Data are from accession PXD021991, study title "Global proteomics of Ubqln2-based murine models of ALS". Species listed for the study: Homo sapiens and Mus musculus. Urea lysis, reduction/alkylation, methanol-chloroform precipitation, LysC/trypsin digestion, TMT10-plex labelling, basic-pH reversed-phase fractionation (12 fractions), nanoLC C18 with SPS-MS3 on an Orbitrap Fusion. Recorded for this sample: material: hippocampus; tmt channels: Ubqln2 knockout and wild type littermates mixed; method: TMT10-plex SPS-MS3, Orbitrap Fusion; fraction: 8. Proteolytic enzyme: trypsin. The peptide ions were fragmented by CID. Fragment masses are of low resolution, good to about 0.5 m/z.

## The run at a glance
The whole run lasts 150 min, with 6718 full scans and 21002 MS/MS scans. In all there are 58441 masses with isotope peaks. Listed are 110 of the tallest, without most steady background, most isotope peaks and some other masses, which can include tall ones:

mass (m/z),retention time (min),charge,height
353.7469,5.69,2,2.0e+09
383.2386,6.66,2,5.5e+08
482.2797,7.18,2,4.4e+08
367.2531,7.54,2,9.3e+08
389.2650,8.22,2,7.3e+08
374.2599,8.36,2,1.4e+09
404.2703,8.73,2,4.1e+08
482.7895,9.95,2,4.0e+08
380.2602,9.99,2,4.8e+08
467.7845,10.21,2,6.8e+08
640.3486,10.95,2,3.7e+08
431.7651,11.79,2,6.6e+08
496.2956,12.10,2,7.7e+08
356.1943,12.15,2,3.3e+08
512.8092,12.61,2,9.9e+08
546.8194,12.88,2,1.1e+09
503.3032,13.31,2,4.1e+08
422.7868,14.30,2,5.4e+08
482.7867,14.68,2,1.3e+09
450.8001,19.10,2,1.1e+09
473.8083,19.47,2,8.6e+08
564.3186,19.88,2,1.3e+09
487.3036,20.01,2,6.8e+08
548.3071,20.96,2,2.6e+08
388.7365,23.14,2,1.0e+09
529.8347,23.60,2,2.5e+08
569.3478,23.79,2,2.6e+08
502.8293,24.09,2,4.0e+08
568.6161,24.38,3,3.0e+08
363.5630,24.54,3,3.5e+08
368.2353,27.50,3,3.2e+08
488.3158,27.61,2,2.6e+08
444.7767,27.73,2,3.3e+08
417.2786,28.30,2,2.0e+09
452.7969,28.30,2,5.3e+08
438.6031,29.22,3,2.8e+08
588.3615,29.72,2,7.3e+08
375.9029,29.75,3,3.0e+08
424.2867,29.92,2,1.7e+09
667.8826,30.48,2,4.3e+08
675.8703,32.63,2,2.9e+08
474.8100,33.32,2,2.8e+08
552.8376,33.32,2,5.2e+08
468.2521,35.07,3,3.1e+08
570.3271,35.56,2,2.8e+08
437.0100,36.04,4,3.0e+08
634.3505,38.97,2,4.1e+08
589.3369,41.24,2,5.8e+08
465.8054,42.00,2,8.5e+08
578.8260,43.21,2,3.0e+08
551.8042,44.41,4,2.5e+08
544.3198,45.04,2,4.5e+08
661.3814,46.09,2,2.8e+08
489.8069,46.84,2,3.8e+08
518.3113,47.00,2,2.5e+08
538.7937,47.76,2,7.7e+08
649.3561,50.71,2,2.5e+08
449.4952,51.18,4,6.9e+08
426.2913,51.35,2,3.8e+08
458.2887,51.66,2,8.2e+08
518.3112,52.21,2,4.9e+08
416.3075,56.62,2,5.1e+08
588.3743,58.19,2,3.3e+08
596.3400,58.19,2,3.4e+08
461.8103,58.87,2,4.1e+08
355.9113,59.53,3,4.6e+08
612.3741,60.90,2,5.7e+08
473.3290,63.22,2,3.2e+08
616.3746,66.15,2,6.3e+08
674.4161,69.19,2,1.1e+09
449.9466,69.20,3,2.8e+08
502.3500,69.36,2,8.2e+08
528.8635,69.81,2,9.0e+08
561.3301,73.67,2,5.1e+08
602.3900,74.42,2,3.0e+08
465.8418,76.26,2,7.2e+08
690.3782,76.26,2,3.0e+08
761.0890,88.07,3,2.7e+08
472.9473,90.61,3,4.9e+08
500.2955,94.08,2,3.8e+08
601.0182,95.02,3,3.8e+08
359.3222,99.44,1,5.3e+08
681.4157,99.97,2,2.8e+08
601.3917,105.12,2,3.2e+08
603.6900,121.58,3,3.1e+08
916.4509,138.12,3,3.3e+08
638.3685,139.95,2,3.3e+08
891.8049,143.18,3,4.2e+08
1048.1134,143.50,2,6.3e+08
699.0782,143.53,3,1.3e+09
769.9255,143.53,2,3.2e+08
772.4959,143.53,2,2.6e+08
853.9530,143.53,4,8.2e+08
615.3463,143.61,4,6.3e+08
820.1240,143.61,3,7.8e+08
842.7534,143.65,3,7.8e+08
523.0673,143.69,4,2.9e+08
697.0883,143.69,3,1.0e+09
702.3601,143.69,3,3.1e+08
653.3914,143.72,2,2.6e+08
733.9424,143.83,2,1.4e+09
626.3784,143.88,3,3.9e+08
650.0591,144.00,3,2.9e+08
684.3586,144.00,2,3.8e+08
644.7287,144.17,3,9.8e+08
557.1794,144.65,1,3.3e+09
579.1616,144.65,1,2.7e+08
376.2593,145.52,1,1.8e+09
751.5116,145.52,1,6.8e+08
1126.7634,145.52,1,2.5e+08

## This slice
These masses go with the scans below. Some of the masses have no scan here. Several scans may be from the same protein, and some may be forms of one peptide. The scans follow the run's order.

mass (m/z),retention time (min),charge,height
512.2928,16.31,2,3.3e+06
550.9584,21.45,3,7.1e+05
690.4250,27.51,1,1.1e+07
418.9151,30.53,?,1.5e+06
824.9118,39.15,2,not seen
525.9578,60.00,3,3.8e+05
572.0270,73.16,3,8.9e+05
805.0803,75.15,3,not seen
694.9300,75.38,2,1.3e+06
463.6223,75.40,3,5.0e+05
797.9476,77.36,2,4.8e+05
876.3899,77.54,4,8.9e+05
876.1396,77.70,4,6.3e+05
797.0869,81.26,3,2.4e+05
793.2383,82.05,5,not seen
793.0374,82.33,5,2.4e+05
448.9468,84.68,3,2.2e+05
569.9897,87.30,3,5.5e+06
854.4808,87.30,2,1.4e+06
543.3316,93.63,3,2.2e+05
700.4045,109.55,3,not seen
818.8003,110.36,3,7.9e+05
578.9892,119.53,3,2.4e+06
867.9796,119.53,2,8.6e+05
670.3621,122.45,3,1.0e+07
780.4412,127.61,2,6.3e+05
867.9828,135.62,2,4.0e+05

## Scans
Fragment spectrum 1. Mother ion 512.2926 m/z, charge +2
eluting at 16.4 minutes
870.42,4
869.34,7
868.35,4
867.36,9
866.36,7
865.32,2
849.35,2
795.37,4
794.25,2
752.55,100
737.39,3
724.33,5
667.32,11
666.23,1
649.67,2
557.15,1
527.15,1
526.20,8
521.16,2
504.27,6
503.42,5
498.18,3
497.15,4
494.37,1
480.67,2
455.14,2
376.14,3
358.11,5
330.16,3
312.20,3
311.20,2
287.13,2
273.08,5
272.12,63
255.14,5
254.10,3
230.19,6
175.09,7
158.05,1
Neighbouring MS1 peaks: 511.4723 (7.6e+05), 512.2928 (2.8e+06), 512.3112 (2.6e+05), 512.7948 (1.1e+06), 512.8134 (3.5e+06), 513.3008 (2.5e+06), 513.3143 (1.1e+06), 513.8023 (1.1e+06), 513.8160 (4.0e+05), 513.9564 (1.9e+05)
Assignment: (tmt)-GPAAPEPR
Estimated probability: 95%
Peak assignments: 175.09 (y1+), 254.10 (y2-H2O+), 255.14 (y2-NH3+), 272.12 (y2+), 287.13 (b1+), 503.42 (p-H2O++), 526.20 (b4+), 527.15 (b4+ 13C), 724.33 (a6+), 737.39 (y7+), 752.55 (b6+)

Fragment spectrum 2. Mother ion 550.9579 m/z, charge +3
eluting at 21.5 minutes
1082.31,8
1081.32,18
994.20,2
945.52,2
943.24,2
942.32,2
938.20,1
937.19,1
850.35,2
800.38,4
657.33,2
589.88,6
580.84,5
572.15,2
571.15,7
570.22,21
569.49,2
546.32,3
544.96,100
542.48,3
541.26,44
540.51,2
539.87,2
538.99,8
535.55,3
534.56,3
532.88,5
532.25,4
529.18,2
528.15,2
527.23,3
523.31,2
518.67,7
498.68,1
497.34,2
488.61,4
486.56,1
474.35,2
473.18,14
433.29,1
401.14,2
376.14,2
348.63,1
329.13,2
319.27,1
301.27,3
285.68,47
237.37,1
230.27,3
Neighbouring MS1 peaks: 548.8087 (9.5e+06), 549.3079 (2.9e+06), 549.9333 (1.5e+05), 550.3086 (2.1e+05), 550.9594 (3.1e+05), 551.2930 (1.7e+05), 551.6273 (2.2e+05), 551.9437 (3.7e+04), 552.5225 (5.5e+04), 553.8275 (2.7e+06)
Assignment: (tmt)-TSEDTSSGSPPK(tmt)
Estimated probability: 99%
Peak assignments: 285.68 (y3++), 376.14 (y1+), 473.18 (y2+), 474.35 (y2+ 13C), 488.61 (b8-H2O++), 532.25 (b9-H2O++), 541.26 (b9++), 544.96 (p-H2O+++), 570.22 (y3+), 571.15 (y3+ 13C), 580.84 (b10-H2O++), 589.88 (b10++), 657.33 (y4+), 1081.32 (b9+), 1082.31 (b9+ 13C)

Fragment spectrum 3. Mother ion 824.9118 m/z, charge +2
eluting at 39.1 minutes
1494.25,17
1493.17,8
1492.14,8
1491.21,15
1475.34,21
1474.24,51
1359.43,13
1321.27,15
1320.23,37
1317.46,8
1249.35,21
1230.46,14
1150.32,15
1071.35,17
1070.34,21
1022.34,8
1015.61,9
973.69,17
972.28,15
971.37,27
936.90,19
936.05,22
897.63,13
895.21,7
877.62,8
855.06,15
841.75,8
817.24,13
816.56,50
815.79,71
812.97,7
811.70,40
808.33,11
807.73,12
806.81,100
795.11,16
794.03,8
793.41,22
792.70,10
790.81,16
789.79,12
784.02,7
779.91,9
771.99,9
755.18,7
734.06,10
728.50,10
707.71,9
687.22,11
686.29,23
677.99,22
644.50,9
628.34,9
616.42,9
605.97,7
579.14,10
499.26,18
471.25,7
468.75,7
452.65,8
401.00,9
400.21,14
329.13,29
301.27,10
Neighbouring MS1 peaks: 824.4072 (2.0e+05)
Assignment: (tmt)-VAVQQSEVC(cam)EDR
Estimated probability: 99%
Peak assignments: 329.13 (b1+), 400.21 (b2+), 471.25 (a3+), 499.26 (b3+), 579.14 (y4+), 677.99 (y5+), 755.18 (b5+), 815.79 (p-H2O++), 971.37 (b7+), 972.28 (b7+ 13C), 1022.34 (y8+), 1070.34 (b8+), 1071.35 (b8+ 13C), 1150.32 (y9+), 1230.46 (b9+), 1249.35 (y10+), 1320.23 (y11+), 1321.27 (y11+ 13C), 1359.43 (b10+), 1474.24 (b11+), 1475.34 (b11+ 13C)

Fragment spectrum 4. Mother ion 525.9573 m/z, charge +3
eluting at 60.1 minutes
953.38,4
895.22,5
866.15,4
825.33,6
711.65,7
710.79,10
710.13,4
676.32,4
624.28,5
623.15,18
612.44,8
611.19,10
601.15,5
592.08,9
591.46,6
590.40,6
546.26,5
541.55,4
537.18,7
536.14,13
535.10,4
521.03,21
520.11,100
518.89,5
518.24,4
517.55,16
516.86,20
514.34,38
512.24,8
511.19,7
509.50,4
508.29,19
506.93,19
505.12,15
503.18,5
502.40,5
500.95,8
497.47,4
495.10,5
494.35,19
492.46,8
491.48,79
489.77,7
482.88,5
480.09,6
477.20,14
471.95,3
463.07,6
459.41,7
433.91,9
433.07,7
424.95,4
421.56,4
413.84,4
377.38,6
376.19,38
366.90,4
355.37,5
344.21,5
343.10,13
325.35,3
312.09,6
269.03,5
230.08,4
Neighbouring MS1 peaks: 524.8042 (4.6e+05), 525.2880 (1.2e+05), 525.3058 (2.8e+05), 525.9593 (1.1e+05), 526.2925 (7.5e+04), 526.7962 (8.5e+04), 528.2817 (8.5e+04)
Assignment: (tmt)-IPGNVDQSC(cam)K(tmt)
Estimated probability: 99%
Peak assignments: 343.10 (b1+), 376.19 (y1+), 377.38 (y1+ 13C), 433.91 (y5++), 477.20 (b7++), 520.11 (p-H2O+++), 536.14 (y2+), 611.19 (b4+), 623.15 (y3+), 624.28 (y3+ 13C), 825.33 (b6+), 953.38 (b7+)

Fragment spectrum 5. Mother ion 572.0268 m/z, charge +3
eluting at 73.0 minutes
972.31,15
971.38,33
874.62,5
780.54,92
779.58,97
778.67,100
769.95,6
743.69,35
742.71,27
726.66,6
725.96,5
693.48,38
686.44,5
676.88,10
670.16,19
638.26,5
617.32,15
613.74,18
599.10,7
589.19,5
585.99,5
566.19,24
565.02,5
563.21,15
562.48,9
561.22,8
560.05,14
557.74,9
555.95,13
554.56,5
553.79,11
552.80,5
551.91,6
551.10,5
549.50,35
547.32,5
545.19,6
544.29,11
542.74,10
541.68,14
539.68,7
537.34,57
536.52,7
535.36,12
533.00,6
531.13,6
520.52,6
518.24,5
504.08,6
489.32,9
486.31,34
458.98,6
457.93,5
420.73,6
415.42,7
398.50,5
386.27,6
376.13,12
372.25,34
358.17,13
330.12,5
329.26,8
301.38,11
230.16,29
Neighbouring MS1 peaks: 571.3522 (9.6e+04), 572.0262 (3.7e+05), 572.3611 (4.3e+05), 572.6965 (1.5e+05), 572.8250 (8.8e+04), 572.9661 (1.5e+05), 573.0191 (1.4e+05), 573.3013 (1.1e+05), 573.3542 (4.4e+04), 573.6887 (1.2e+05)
Assignment: (tmt)-VGK(tmt)PPC(cam)GALK(tmt)
Estimated probability: 99%
Peak assignments: 329.26 (b1+), 358.17 (a2+ or y1-H2O+), 372.25 (b3++), 376.13 (y1+), 386.27 (b2+), 420.73 (b4++), 486.31 (y7++), 489.32 (y2+), 549.50 (b6++), 560.05 (y3+), 566.19 (p-H2O+++), 613.74 (b8++), 617.32 (y4+), 670.16 (b9++), 693.48 (y9++), 971.38 (y7+), 972.31 (y7+ 13C)

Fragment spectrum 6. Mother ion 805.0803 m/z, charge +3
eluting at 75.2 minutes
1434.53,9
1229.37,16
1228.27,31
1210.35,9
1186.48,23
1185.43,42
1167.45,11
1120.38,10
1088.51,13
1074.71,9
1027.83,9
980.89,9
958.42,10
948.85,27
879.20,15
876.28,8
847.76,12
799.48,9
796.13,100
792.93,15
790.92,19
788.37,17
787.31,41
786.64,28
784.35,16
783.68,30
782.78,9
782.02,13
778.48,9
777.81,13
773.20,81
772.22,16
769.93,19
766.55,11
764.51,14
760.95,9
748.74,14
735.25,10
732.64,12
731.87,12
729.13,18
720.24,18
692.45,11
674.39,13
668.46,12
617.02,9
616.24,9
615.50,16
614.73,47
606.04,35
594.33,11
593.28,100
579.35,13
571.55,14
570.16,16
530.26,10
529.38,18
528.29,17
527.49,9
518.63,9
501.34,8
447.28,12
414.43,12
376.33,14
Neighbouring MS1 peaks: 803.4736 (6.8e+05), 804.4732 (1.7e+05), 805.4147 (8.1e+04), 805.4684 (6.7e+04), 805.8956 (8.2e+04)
Assignment: (tmt)-ISEDSN(deam)HGSAPPSLASDAAK(tmt)
Estimated probability: 90%
Peak assignments: 447.28 (y2+), 579.35 (b9++), 593.28 (y10++), 606.04 (b10-H2O++ or b10-NH3++), 614.73 (b10++), 616.24 (y4-NH3+), 720.24 (y5+), 847.76 (b15++), 876.28 (b6+), 1088.51 (y9+), 1185.43 (y10+), 1186.48 (y10+ 13C), 1210.35 (b10-H2O+), 1228.27 (b10+), 1229.37 (b10+ 13C)

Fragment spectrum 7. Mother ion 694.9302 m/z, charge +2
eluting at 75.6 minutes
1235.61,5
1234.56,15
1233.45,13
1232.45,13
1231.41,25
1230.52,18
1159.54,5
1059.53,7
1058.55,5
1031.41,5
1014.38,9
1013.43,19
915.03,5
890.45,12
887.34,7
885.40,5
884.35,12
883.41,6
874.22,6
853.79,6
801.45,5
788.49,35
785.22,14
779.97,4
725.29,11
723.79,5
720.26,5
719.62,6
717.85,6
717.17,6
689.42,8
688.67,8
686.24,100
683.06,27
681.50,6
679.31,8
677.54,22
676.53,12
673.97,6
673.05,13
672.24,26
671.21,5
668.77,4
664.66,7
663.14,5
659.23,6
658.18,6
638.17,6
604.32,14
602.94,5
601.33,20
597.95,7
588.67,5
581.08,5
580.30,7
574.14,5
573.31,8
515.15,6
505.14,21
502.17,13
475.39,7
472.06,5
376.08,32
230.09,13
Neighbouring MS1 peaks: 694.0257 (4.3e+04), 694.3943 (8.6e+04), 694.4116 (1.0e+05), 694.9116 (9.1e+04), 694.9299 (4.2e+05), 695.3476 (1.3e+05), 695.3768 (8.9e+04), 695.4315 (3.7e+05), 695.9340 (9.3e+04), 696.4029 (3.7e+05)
Assignment: (tmt)-TGNVALVEK(tmt)
Estimated probability: 99%
Peak assignments: 376.08 (y1+), 502.17 (b3+), 505.14 (y2+), 573.31 (a4+), 601.33 (b4+), 604.32 (y3+), 672.24 (b5+), 673.05 (b5+ 13C), 686.24 (p-H2O++), 785.22 (b6+), 788.49 (y5+), 884.35 (b7+), 885.40 (b7+ 13C), 887.34 (y6+), 1013.43 (b8+), 1014.38 (b8+ 13C), 1058.55 (y8+)

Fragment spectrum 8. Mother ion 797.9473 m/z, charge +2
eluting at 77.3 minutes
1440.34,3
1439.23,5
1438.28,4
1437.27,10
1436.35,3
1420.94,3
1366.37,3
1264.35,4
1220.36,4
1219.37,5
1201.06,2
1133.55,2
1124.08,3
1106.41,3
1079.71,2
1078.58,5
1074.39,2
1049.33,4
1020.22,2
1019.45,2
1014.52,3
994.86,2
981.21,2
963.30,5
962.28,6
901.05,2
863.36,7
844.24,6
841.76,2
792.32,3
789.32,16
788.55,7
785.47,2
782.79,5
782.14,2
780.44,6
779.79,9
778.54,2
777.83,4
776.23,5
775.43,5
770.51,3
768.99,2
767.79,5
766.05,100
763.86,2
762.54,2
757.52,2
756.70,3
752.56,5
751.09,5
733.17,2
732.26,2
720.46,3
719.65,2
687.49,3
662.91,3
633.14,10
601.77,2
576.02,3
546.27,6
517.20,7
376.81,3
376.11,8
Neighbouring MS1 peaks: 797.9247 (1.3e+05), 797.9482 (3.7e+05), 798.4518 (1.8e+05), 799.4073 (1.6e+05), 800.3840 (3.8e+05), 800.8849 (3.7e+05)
Assignment: (tmt)-TMNSEAVSGLK(tmt)
Estimated probability: 99%
Peak assignments: 376.11 (y1+), 546.27 (y3+), 576.02 (b3+), 633.14 (y4+), 732.26 (y5+), 785.47 (y6-H2O+), 792.32 (b5+), 863.36 (b6+), 962.28 (b7+), 1019.45 (y8+), 1049.33 (b8+), 1106.41 (b9+), 1133.55 (y9+), 1219.37 (b10+), 1220.36 (b10+ 13C), 1264.35 (y10+)

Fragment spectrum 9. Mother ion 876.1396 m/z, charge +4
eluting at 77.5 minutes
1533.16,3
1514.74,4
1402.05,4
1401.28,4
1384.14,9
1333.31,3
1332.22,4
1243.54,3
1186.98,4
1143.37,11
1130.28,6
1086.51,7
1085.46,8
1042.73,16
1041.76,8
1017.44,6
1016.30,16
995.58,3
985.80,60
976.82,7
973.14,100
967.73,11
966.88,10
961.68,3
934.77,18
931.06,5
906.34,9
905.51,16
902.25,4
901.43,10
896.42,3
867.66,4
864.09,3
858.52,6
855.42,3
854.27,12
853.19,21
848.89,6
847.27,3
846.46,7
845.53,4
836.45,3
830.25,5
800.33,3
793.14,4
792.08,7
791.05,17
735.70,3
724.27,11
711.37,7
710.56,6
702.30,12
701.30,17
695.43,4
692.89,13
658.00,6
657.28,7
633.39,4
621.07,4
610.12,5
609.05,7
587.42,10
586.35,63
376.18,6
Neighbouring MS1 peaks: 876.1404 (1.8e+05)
Assignment: (tmt)-C(cam)ENGYYNSDSIC(cam)TQC(cam)EC(cam)HGHVDPIK(tmt)
Estimated probability: 99%
Peak assignments: 376.18 (y1+), 586.35 (y3+), 587.42 (y3+ 13C), 701.30 (y4+), 724.27 (y16+++), 791.05 (y11++), 800.33 (y5+), 853.19 (b5+), 854.27 (b5+ 13C), 901.43 (b20+++), 905.51 (y13++), 973.14 (b22+++), 985.80 (y14++), 1016.30 (b6+), 1017.44 (b6+ 13C), 1042.73 (b24+++), 1085.46 (y16++), 1130.28 (b7+), 1143.37 (y17++), 1243.54 (y19++)

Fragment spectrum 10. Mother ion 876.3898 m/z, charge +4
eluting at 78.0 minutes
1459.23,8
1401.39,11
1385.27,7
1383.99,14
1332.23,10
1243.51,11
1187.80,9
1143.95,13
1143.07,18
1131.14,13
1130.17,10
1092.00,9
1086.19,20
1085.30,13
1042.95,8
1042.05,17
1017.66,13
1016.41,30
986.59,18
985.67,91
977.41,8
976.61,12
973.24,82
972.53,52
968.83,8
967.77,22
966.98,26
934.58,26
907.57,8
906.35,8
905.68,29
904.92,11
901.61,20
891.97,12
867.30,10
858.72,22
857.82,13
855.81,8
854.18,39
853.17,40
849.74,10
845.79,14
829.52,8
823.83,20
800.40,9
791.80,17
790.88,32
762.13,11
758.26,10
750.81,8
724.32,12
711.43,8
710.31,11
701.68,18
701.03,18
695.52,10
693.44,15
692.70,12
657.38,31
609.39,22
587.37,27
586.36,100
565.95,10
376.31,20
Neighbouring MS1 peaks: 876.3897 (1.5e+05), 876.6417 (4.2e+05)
Assignment: (tmt)-C(cam)ENGYYNSDSIC(cam)TQC(cam)EC(cam)HGHVDPIK(tmt) via the M+1 peak
Estimated probability: 98%
Peak assignments: 376.31 (y1+), 586.36 (y3+), 587.37 (y3+ 13C), 657.38 (y14+++), 790.88 (y11++), 800.40 (y5+), 829.52 (y19+++), 853.17 (b5+), 901.61 (b20+++), 905.68 (y13++), 934.58 (b21+++), 976.61 (y7-H2O+ or y14-H2O++), 985.67 (y14++), 1016.41 (b6+), 1042.05 (y15++), 1143.07 (y17++), 1243.51 (y19++), 1401.39 (b21++ or b10-H2O+)

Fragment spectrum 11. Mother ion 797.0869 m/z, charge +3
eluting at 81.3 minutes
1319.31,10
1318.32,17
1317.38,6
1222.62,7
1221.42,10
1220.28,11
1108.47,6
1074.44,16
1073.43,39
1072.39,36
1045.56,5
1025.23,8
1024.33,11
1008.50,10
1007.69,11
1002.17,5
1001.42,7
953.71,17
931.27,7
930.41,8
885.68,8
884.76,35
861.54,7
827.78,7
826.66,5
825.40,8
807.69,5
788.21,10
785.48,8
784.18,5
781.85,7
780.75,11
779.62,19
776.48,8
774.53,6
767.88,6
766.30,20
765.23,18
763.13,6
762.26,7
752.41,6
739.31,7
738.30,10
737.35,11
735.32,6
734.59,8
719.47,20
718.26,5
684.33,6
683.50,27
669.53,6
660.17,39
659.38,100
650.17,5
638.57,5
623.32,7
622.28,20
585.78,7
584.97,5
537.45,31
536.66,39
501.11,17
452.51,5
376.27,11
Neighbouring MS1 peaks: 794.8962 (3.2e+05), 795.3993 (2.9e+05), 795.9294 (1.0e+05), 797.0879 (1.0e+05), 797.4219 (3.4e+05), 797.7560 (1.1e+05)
Assignment: (tmt)-RQSESIAAPPVASEDMDK(tmt)
Estimated probability: 99%
Peak assignments: 376.27 (y1+), 501.11 (b7++), 536.66 (b8++), 622.28 (y3+), 623.32 (y3+ 13C), 659.38 (y10++), 683.50 (b11++), 737.35 (y4+), 884.76 (b15++), 930.41 (b6+), 1001.42 (b7+), 1007.69 (b17++), 1024.33 (y7+), 1025.23 (y7+ 13C), 1072.39 (b8+)

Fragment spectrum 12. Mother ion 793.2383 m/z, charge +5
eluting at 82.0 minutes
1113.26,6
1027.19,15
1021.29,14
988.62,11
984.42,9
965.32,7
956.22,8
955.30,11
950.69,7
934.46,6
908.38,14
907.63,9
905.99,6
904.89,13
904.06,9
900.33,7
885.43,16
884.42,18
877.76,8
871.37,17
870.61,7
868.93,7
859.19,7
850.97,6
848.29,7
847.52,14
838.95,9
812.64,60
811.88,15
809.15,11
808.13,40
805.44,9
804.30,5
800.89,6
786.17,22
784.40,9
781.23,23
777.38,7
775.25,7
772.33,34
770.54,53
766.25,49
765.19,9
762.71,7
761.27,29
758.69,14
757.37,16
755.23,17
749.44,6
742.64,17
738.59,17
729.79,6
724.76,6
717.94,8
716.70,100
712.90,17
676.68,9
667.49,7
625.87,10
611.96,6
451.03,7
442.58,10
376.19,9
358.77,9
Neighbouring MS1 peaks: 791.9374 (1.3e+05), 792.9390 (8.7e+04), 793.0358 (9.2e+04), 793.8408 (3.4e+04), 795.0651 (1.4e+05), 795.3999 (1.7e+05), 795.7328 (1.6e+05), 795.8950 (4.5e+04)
Assignment: (tmt)-TTPAENGVNHTASLAPK(tmt)PPSQAPHSQPAPGSVK(tmt) via the M+1 peak
Estimated probability: 99%
Peak assignments: 358.77 (y5++), 376.19 (y1+), 625.87 (b10++), 676.68 (b11++), 716.70 (y5+ or b17+++), 770.54 (y6-NH3+), 811.88 (b14++), 859.19 (y15++), 884.42 (y7+), 900.33 (b7+), 907.63 (y16++)

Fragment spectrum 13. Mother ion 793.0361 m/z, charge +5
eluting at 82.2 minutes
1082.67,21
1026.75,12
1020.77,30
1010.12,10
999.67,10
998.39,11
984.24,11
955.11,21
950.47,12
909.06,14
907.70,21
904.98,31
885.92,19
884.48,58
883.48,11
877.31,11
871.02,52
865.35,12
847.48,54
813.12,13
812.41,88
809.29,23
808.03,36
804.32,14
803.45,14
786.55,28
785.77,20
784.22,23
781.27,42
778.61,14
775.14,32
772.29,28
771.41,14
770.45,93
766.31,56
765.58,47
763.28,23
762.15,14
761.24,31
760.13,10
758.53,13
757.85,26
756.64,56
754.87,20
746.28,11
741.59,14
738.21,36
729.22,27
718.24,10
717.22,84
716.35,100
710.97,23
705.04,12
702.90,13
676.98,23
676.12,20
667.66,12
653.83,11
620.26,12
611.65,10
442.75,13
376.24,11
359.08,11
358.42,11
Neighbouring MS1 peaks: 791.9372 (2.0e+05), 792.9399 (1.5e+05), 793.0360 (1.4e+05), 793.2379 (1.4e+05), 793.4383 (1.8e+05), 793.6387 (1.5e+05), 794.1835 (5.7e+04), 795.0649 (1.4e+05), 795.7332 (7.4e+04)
Assignment: (tmt)-TTPAENGVNHTASLAPK(tmt)PPSQAPHSQPAPGSVK(tmt)
Estimated probability: 99%
Peak assignments: 376.24 (y1+), 716.35 (y5+), 729.22 (b5+), 847.48 (b15++ or y21+++), 871.02 (y22+++), 884.48 (y7+), 907.70 (y16++)

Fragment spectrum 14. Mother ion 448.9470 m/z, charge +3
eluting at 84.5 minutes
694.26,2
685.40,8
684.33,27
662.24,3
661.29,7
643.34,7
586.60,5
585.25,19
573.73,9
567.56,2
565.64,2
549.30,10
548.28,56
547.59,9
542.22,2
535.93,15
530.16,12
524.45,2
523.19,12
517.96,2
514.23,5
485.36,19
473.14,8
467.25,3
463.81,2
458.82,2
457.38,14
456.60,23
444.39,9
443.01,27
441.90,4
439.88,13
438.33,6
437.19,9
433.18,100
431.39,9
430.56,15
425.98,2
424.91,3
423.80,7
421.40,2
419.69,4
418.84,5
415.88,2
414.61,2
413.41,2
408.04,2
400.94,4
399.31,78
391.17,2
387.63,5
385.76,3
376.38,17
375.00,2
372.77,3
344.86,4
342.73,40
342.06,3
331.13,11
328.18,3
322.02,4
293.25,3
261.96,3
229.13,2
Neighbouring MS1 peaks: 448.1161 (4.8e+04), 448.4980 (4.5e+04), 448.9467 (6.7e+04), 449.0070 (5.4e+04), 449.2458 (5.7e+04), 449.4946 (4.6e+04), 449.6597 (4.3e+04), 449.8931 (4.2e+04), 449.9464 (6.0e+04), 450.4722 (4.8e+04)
Assignment: (tmt)-GAGVAVLDGK(tmt)
Estimated probability: 98%
Peak assignments: 331.13 (y4++), 342.73 (b6++), 399.31 (b7++), 433.18 (y2+), 443.01 (p-H2O+++), 485.36 (b9++ or y8-H2O++), 514.23 (b4+), 530.16 (y9++ or y3-H2O+), 548.28 (y3+), 549.30 (y3+ 13C), 585.25 (b5+), 643.34 (y4-H2O+), 661.29 (y4+), 662.24 (y4+ 13C), 684.33 (b6+), 685.40 (b6+ 13C)

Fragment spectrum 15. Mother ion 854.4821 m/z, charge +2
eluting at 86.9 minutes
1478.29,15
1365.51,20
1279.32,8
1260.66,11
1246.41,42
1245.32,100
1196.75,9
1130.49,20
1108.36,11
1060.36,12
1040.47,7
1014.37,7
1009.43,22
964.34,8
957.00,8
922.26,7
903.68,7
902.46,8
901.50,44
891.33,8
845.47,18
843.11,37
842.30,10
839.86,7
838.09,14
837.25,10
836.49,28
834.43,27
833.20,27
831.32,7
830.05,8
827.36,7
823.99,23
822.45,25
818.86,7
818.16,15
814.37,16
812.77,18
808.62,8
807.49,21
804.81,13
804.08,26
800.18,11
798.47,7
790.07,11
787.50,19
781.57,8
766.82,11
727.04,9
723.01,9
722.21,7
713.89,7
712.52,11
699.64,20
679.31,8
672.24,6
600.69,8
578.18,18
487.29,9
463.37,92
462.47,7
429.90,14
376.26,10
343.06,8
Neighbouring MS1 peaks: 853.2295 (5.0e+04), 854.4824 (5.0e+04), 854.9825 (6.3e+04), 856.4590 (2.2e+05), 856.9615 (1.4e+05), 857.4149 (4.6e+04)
Assignment: (tmt)-LSGIVSDQTN(deam)SK(tmt)
Estimated probability: 99%
Peak assignments: 343.06 (b1+), 376.26 (y1+), 463.37 (y2+), 487.29 (b3+), 578.18 (y3+), 679.31 (y4+), 807.49 (y5+), 808.62 (y5+ 13C), 845.47 (p-H2O++), 901.50 (b7+), 902.46 (b7+ 13C), 922.26 (y6+), 1009.43 (y7+), 1108.36 (y8+), 1130.49 (b9+), 1245.32 (b10+), 1246.41 (b10+ 13C), 1260.66 (y10-H2O+), 1365.51 (y11+)

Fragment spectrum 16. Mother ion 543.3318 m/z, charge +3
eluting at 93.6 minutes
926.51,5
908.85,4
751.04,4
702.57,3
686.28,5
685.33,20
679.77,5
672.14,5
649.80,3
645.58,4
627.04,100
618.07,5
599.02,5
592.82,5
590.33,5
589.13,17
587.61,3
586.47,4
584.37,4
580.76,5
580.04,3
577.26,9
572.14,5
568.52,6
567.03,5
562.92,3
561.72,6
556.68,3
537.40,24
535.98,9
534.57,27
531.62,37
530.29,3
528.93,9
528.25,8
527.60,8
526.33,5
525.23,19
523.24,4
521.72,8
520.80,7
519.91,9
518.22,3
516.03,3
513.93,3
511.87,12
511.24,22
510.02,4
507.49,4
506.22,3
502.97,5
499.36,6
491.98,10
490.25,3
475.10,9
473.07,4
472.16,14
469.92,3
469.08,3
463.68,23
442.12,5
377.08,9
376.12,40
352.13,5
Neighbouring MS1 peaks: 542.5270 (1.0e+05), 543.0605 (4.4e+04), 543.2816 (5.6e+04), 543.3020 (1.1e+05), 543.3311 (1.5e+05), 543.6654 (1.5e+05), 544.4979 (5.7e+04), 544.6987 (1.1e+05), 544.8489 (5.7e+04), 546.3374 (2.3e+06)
Assignment: (tmt)-VVQEPGSLNVK(tmt)
Estimated probability: 98%
Peak assignments: 376.12 (y1+), 377.08 (y1+ 13C), 472.16 (y7++), 475.10 (y2+), 511.24 (b8-H2O++), 577.26 (b9++), 589.13 (y3+), 590.33 (y3+ 13C), 627.04 (b10++), 685.33 (b4+ or y4-NH3+)

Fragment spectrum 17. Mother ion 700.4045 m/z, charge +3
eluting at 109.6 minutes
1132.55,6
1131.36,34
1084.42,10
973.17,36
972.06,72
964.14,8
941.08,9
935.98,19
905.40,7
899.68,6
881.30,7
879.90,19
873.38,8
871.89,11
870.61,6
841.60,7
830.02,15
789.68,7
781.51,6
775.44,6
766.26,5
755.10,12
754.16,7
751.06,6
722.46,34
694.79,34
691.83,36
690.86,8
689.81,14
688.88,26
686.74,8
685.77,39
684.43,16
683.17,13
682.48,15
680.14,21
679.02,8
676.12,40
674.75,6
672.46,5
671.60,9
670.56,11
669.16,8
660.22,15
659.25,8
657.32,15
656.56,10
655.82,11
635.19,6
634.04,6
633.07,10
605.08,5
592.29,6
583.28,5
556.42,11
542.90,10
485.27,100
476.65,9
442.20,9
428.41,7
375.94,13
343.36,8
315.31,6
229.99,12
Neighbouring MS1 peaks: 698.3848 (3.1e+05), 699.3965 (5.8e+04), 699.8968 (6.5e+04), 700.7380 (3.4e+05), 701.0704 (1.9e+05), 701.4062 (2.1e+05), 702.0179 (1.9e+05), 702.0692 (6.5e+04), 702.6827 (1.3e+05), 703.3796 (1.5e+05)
Assignment: unknown

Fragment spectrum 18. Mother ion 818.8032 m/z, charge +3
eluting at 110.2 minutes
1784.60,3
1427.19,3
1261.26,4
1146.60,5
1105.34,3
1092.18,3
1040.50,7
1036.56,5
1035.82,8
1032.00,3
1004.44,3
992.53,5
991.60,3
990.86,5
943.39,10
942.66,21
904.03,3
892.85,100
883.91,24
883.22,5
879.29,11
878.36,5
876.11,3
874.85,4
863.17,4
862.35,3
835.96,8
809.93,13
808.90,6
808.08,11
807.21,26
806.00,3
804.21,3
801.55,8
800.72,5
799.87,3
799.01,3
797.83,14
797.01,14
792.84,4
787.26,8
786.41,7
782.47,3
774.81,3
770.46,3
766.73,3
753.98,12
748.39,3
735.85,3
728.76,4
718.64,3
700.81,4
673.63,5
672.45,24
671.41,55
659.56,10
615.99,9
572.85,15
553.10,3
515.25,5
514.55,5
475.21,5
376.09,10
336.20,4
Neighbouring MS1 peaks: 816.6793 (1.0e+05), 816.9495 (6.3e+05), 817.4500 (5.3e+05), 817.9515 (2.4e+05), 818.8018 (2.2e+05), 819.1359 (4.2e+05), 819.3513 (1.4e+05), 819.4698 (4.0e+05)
Assignment: SALLSVQYSSTSSDK(tmt)PVVK(tmt)
Estimated probability: 99%
Peak assignments: 336.20 (y4++), 376.09 (y1+), 572.85 (y6++), 615.99 (y7++), 659.56 (y8++), 671.41 (y4+), 672.45 (y4+ 13C), 797.01 (y11++), 862.35 (b8+), 878.36 (y12++), 883.91 (b15-NH3++ or b15-H2O++), 892.85 (b15++), 942.66 (y13++), 990.86 (b17++), 1035.82 (y15++), 1036.56 (b10+), 1092.18 (y16++)

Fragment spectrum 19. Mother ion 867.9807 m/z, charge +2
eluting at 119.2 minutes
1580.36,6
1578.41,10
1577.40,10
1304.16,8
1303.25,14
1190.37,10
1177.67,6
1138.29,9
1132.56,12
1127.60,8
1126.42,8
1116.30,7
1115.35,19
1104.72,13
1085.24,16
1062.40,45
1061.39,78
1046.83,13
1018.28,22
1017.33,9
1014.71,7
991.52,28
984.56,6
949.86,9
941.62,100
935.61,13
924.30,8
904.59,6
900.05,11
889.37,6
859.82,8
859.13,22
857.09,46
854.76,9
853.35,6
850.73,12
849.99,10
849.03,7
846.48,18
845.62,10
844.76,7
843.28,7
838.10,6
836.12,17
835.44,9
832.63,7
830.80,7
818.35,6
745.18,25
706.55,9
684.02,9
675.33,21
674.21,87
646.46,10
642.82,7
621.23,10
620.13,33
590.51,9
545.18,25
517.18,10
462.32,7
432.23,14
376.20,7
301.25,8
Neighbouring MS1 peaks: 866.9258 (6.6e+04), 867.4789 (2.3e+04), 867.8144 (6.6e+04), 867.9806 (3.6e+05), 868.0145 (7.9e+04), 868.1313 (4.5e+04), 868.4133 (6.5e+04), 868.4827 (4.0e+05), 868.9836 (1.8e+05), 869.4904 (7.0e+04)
Assignment: (tmt)-AMLEPENTPFK(tmt)
Estimated probability: 99%
Peak assignments: 301.25 (b1+), 376.20 (y1+), 432.23 (b2+), 517.18 (a3+), 545.18 (b3+), 620.13 (y3+), 621.23 (y3+ 13C), 674.21 (b4+), 675.33 (b4+ 13C), 818.35 (y5-NH3+), 835.44 (y5+), 859.13 (p-H2O++), 900.05 (b6+), 1061.39 (y7+), 1062.40 (y7+ 13C), 1115.35 (b8+), 1116.30 (b8+ 13C), 1190.37 (y8+)

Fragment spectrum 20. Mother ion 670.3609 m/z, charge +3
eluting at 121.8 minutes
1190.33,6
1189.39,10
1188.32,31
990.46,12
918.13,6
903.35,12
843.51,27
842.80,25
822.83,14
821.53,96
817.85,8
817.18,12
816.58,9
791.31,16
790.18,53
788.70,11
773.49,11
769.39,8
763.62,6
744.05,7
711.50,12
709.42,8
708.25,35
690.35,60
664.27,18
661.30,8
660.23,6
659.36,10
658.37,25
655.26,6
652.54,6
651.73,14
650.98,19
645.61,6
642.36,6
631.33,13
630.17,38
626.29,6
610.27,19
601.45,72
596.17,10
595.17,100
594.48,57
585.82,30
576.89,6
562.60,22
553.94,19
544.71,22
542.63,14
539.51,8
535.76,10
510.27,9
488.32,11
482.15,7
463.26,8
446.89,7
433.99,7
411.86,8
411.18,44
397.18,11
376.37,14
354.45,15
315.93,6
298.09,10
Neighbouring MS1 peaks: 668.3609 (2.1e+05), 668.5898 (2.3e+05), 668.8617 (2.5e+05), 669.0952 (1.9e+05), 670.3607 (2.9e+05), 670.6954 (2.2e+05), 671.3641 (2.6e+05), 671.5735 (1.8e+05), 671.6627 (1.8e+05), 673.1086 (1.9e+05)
Assignment: (tmt)-DHILLPTSIC(cam)PVSGDR
Estimated probability: 99%
Peak assignments: 298.09 (b3++), 411.18 (b5++), 433.99 (y4+), 482.15 (b2+), 510.27 (b7++), 544.71 (b8-H2O++), 553.94 (b8++), 585.82 (y11-H2O++), 594.48 (y11++), 595.17 (b3+), 596.17 (b3+ 13C), 601.45 (b9-H2O++), 610.27 (b9++), 630.17 (y6+), 631.33 (y6+ 13C), 642.36 (y12-H2O++), 664.27 (p-H2O+++), 690.35 (b10++), 708.25 (b4+), 709.42 (b4+ 13C), 788.70 (b12++), 790.18 (y7+), 791.31 (y7+ 13C), 821.53 (b5+), 822.83 (b13-H2O++), 903.35 (y8+), 918.13 (b15++), 990.46 (y9+), 1188.32 (y11+), 1189.39 (y11+ 13C)

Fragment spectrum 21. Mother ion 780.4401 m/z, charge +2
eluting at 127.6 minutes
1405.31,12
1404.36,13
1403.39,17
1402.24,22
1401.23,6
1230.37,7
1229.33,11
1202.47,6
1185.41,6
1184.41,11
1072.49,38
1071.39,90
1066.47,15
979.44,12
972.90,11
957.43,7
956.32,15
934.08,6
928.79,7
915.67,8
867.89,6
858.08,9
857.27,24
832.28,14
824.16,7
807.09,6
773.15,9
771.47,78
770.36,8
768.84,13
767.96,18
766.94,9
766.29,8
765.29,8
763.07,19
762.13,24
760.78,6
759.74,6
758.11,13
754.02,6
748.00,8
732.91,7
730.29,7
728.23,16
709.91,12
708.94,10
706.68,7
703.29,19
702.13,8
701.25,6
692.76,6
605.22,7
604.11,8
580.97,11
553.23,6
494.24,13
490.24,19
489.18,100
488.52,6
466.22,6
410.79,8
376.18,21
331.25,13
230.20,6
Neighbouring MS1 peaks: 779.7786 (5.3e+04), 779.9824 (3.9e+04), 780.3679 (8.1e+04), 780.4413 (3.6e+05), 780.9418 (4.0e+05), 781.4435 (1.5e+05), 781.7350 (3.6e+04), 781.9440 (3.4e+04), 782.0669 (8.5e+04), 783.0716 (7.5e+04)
Assignment: (tmt)-TYSFEVDLK(tmt)
Estimated probability: 99%
Peak assignments: 331.25 (b1+), 376.18 (y1+), 466.22 (a2+), 489.18 (y2+), 490.24 (y2+ 13C), 494.24 (b2+), 553.23 (a3+), 604.11 (y3+), 703.29 (y4+), 728.23 (b4+), 771.47 (p-H2O++), 832.28 (y5+), 857.27 (b5+), 858.08 (b5+ 13C), 956.32 (b6+), 957.43 (b6+ 13C), 979.44 (y6+), 1066.47 (y7+), 1071.39 (b7+), 1072.49 (b7+ 13C), 1184.41 (b8+), 1185.41 (b8+ 13C)

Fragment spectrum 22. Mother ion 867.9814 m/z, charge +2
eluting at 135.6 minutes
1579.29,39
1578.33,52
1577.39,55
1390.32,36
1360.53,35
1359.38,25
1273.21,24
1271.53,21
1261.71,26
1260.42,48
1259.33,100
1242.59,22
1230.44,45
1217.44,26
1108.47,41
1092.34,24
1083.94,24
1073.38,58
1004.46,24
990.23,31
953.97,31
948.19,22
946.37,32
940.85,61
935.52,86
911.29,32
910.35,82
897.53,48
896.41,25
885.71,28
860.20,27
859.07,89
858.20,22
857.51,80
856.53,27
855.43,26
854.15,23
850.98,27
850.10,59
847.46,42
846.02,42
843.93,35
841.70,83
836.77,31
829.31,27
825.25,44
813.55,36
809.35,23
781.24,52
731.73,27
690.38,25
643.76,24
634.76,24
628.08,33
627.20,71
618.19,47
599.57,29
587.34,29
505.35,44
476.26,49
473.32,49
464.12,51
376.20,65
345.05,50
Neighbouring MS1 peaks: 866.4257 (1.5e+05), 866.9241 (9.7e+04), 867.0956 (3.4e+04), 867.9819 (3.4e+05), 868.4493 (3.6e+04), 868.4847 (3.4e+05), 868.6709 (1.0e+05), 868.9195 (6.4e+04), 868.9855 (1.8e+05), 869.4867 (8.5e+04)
Assignment: (tmt)-DMPATQMLLEK(tmt)
Estimated probability: 99%
Peak assignments: 345.05 (b1+), 376.20 (y1+), 476.26 (b2+), 505.35 (y2+), 618.19 (y3+), 855.43 (b6-H2O+), 859.07 (p-H2O++), 990.23 (y6+), 1004.46 (b7+), 1230.44 (b9+), 1242.59 (y9-NH3+), 1259.33 (y9+), 1260.42 (y9+ 13C), 1359.38 (b10+)

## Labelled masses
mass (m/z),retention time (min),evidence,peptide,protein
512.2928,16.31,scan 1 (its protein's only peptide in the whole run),(tmt)-GPAAPEPR,C1qtnf4 (rests on one peptide)
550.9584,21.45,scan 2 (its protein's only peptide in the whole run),(tmt)-TSEDTSSGSPPK(tmt),Api5 (rests on one peptide)
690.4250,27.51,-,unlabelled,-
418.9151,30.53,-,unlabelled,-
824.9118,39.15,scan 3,(tmt)-VAVQQSEVC(cam)EDR,Nek1
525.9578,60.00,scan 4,(tmt)-IPGNVDQSC(cam)K(tmt),Nek1
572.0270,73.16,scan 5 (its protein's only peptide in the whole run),(tmt)-VGK(tmt)PPC(cam)GALK(tmt),Rtf2 (rests on one peptide)
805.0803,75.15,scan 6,(tmt)-ISEDSN(deam)HGSAPPSLASDAAK(tmt),Plcb1
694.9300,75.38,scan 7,(tmt)-TGNVALVEK(tmt),Anks1b
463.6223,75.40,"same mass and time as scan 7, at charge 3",(tmt)-TGNVALVEK(tmt),Anks1b
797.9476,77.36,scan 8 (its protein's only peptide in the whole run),(tmt)-TMNSEAVSGLK(tmt),Tdrd3 (rests on one peptide)
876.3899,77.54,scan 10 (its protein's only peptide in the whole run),(tmt)-C(cam)ENGYYNSDSIC(cam)TQC(cam)EC(cam)HGHVDPIK(tmt) via the M+1 peak,Megf9 (rests on one peptide)
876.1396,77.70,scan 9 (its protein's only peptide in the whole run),(tmt)-C(cam)ENGYYNSDSIC(cam)TQC(cam)EC(cam)HGHVDPIK(tmt),Megf9 (rests on one peptide)
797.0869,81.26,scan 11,(tmt)-RQSESIAAPPVASEDMDK(tmt),Dmxl2
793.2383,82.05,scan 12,(tmt)-TTPAENGVNHTASLAPK(tmt)PPSQAPHSQPAPGSVK(tmt) via the M+1 peak,Plcb1
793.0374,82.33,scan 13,(tmt)-TTPAENGVNHTASLAPK(tmt)PPSQAPHSQPAPGSVK(tmt),Plcb1
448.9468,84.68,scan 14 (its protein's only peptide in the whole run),(tmt)-GAGVAVLDGK(tmt),Ivns1abp (rests on one peptide)
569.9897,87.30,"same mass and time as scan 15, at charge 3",(tmt)-LSGIVSDQTN(deam)SK(tmt),Dmxl2
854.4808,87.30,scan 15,(tmt)-LSGIVSDQTN(deam)SK(tmt),Dmxl2
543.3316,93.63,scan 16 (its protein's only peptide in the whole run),(tmt)-VVQEPGSLNVK(tmt),Fastkd2 (rests on one peptide)
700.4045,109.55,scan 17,unlabelled,-
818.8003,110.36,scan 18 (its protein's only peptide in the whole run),SALLSVQYSSTSSDK(tmt)PVVK(tmt),Hepacam (rests on one peptide)
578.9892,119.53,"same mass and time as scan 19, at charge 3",(tmt)-AMLEPENTPFK(tmt),Dmxl2
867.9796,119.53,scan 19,(tmt)-AMLEPENTPFK(tmt),Dmxl2
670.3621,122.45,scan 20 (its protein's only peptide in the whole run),(tmt)-DHILLPTSIC(cam)PVSGDR,Dgkg (rests on one peptide)
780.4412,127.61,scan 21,(tmt)-TYSFEVDLK(tmt),Sparcl1
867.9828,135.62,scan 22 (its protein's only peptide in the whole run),(tmt)-DMPATQMLLEK(tmt),Strada (rests on one peptide)

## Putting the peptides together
- Scans 3 and 4: 2 peptides of Serine/threonine-protein kinase Nek1 (Nek1, P51954). These scans cover residues 887-908 of its 1203 residues.
- Scans 6, 12 and 13: 2 peptides of 1-phosphatidylinositol 4,5-bisphosphate phosphodiesterase beta-1 (Plcb1, Q9Z1B3). These scans cover residues 857-889 and 1173-1192 of its 1216 residues.
- Scans 11, 15 and 19: 3 peptides of DmX-like protein 2 (Dmxl2, Q8BPN8). These scans cover residues 1198-1209, 2392-2409 and 2588-2598 of its 3032 residues.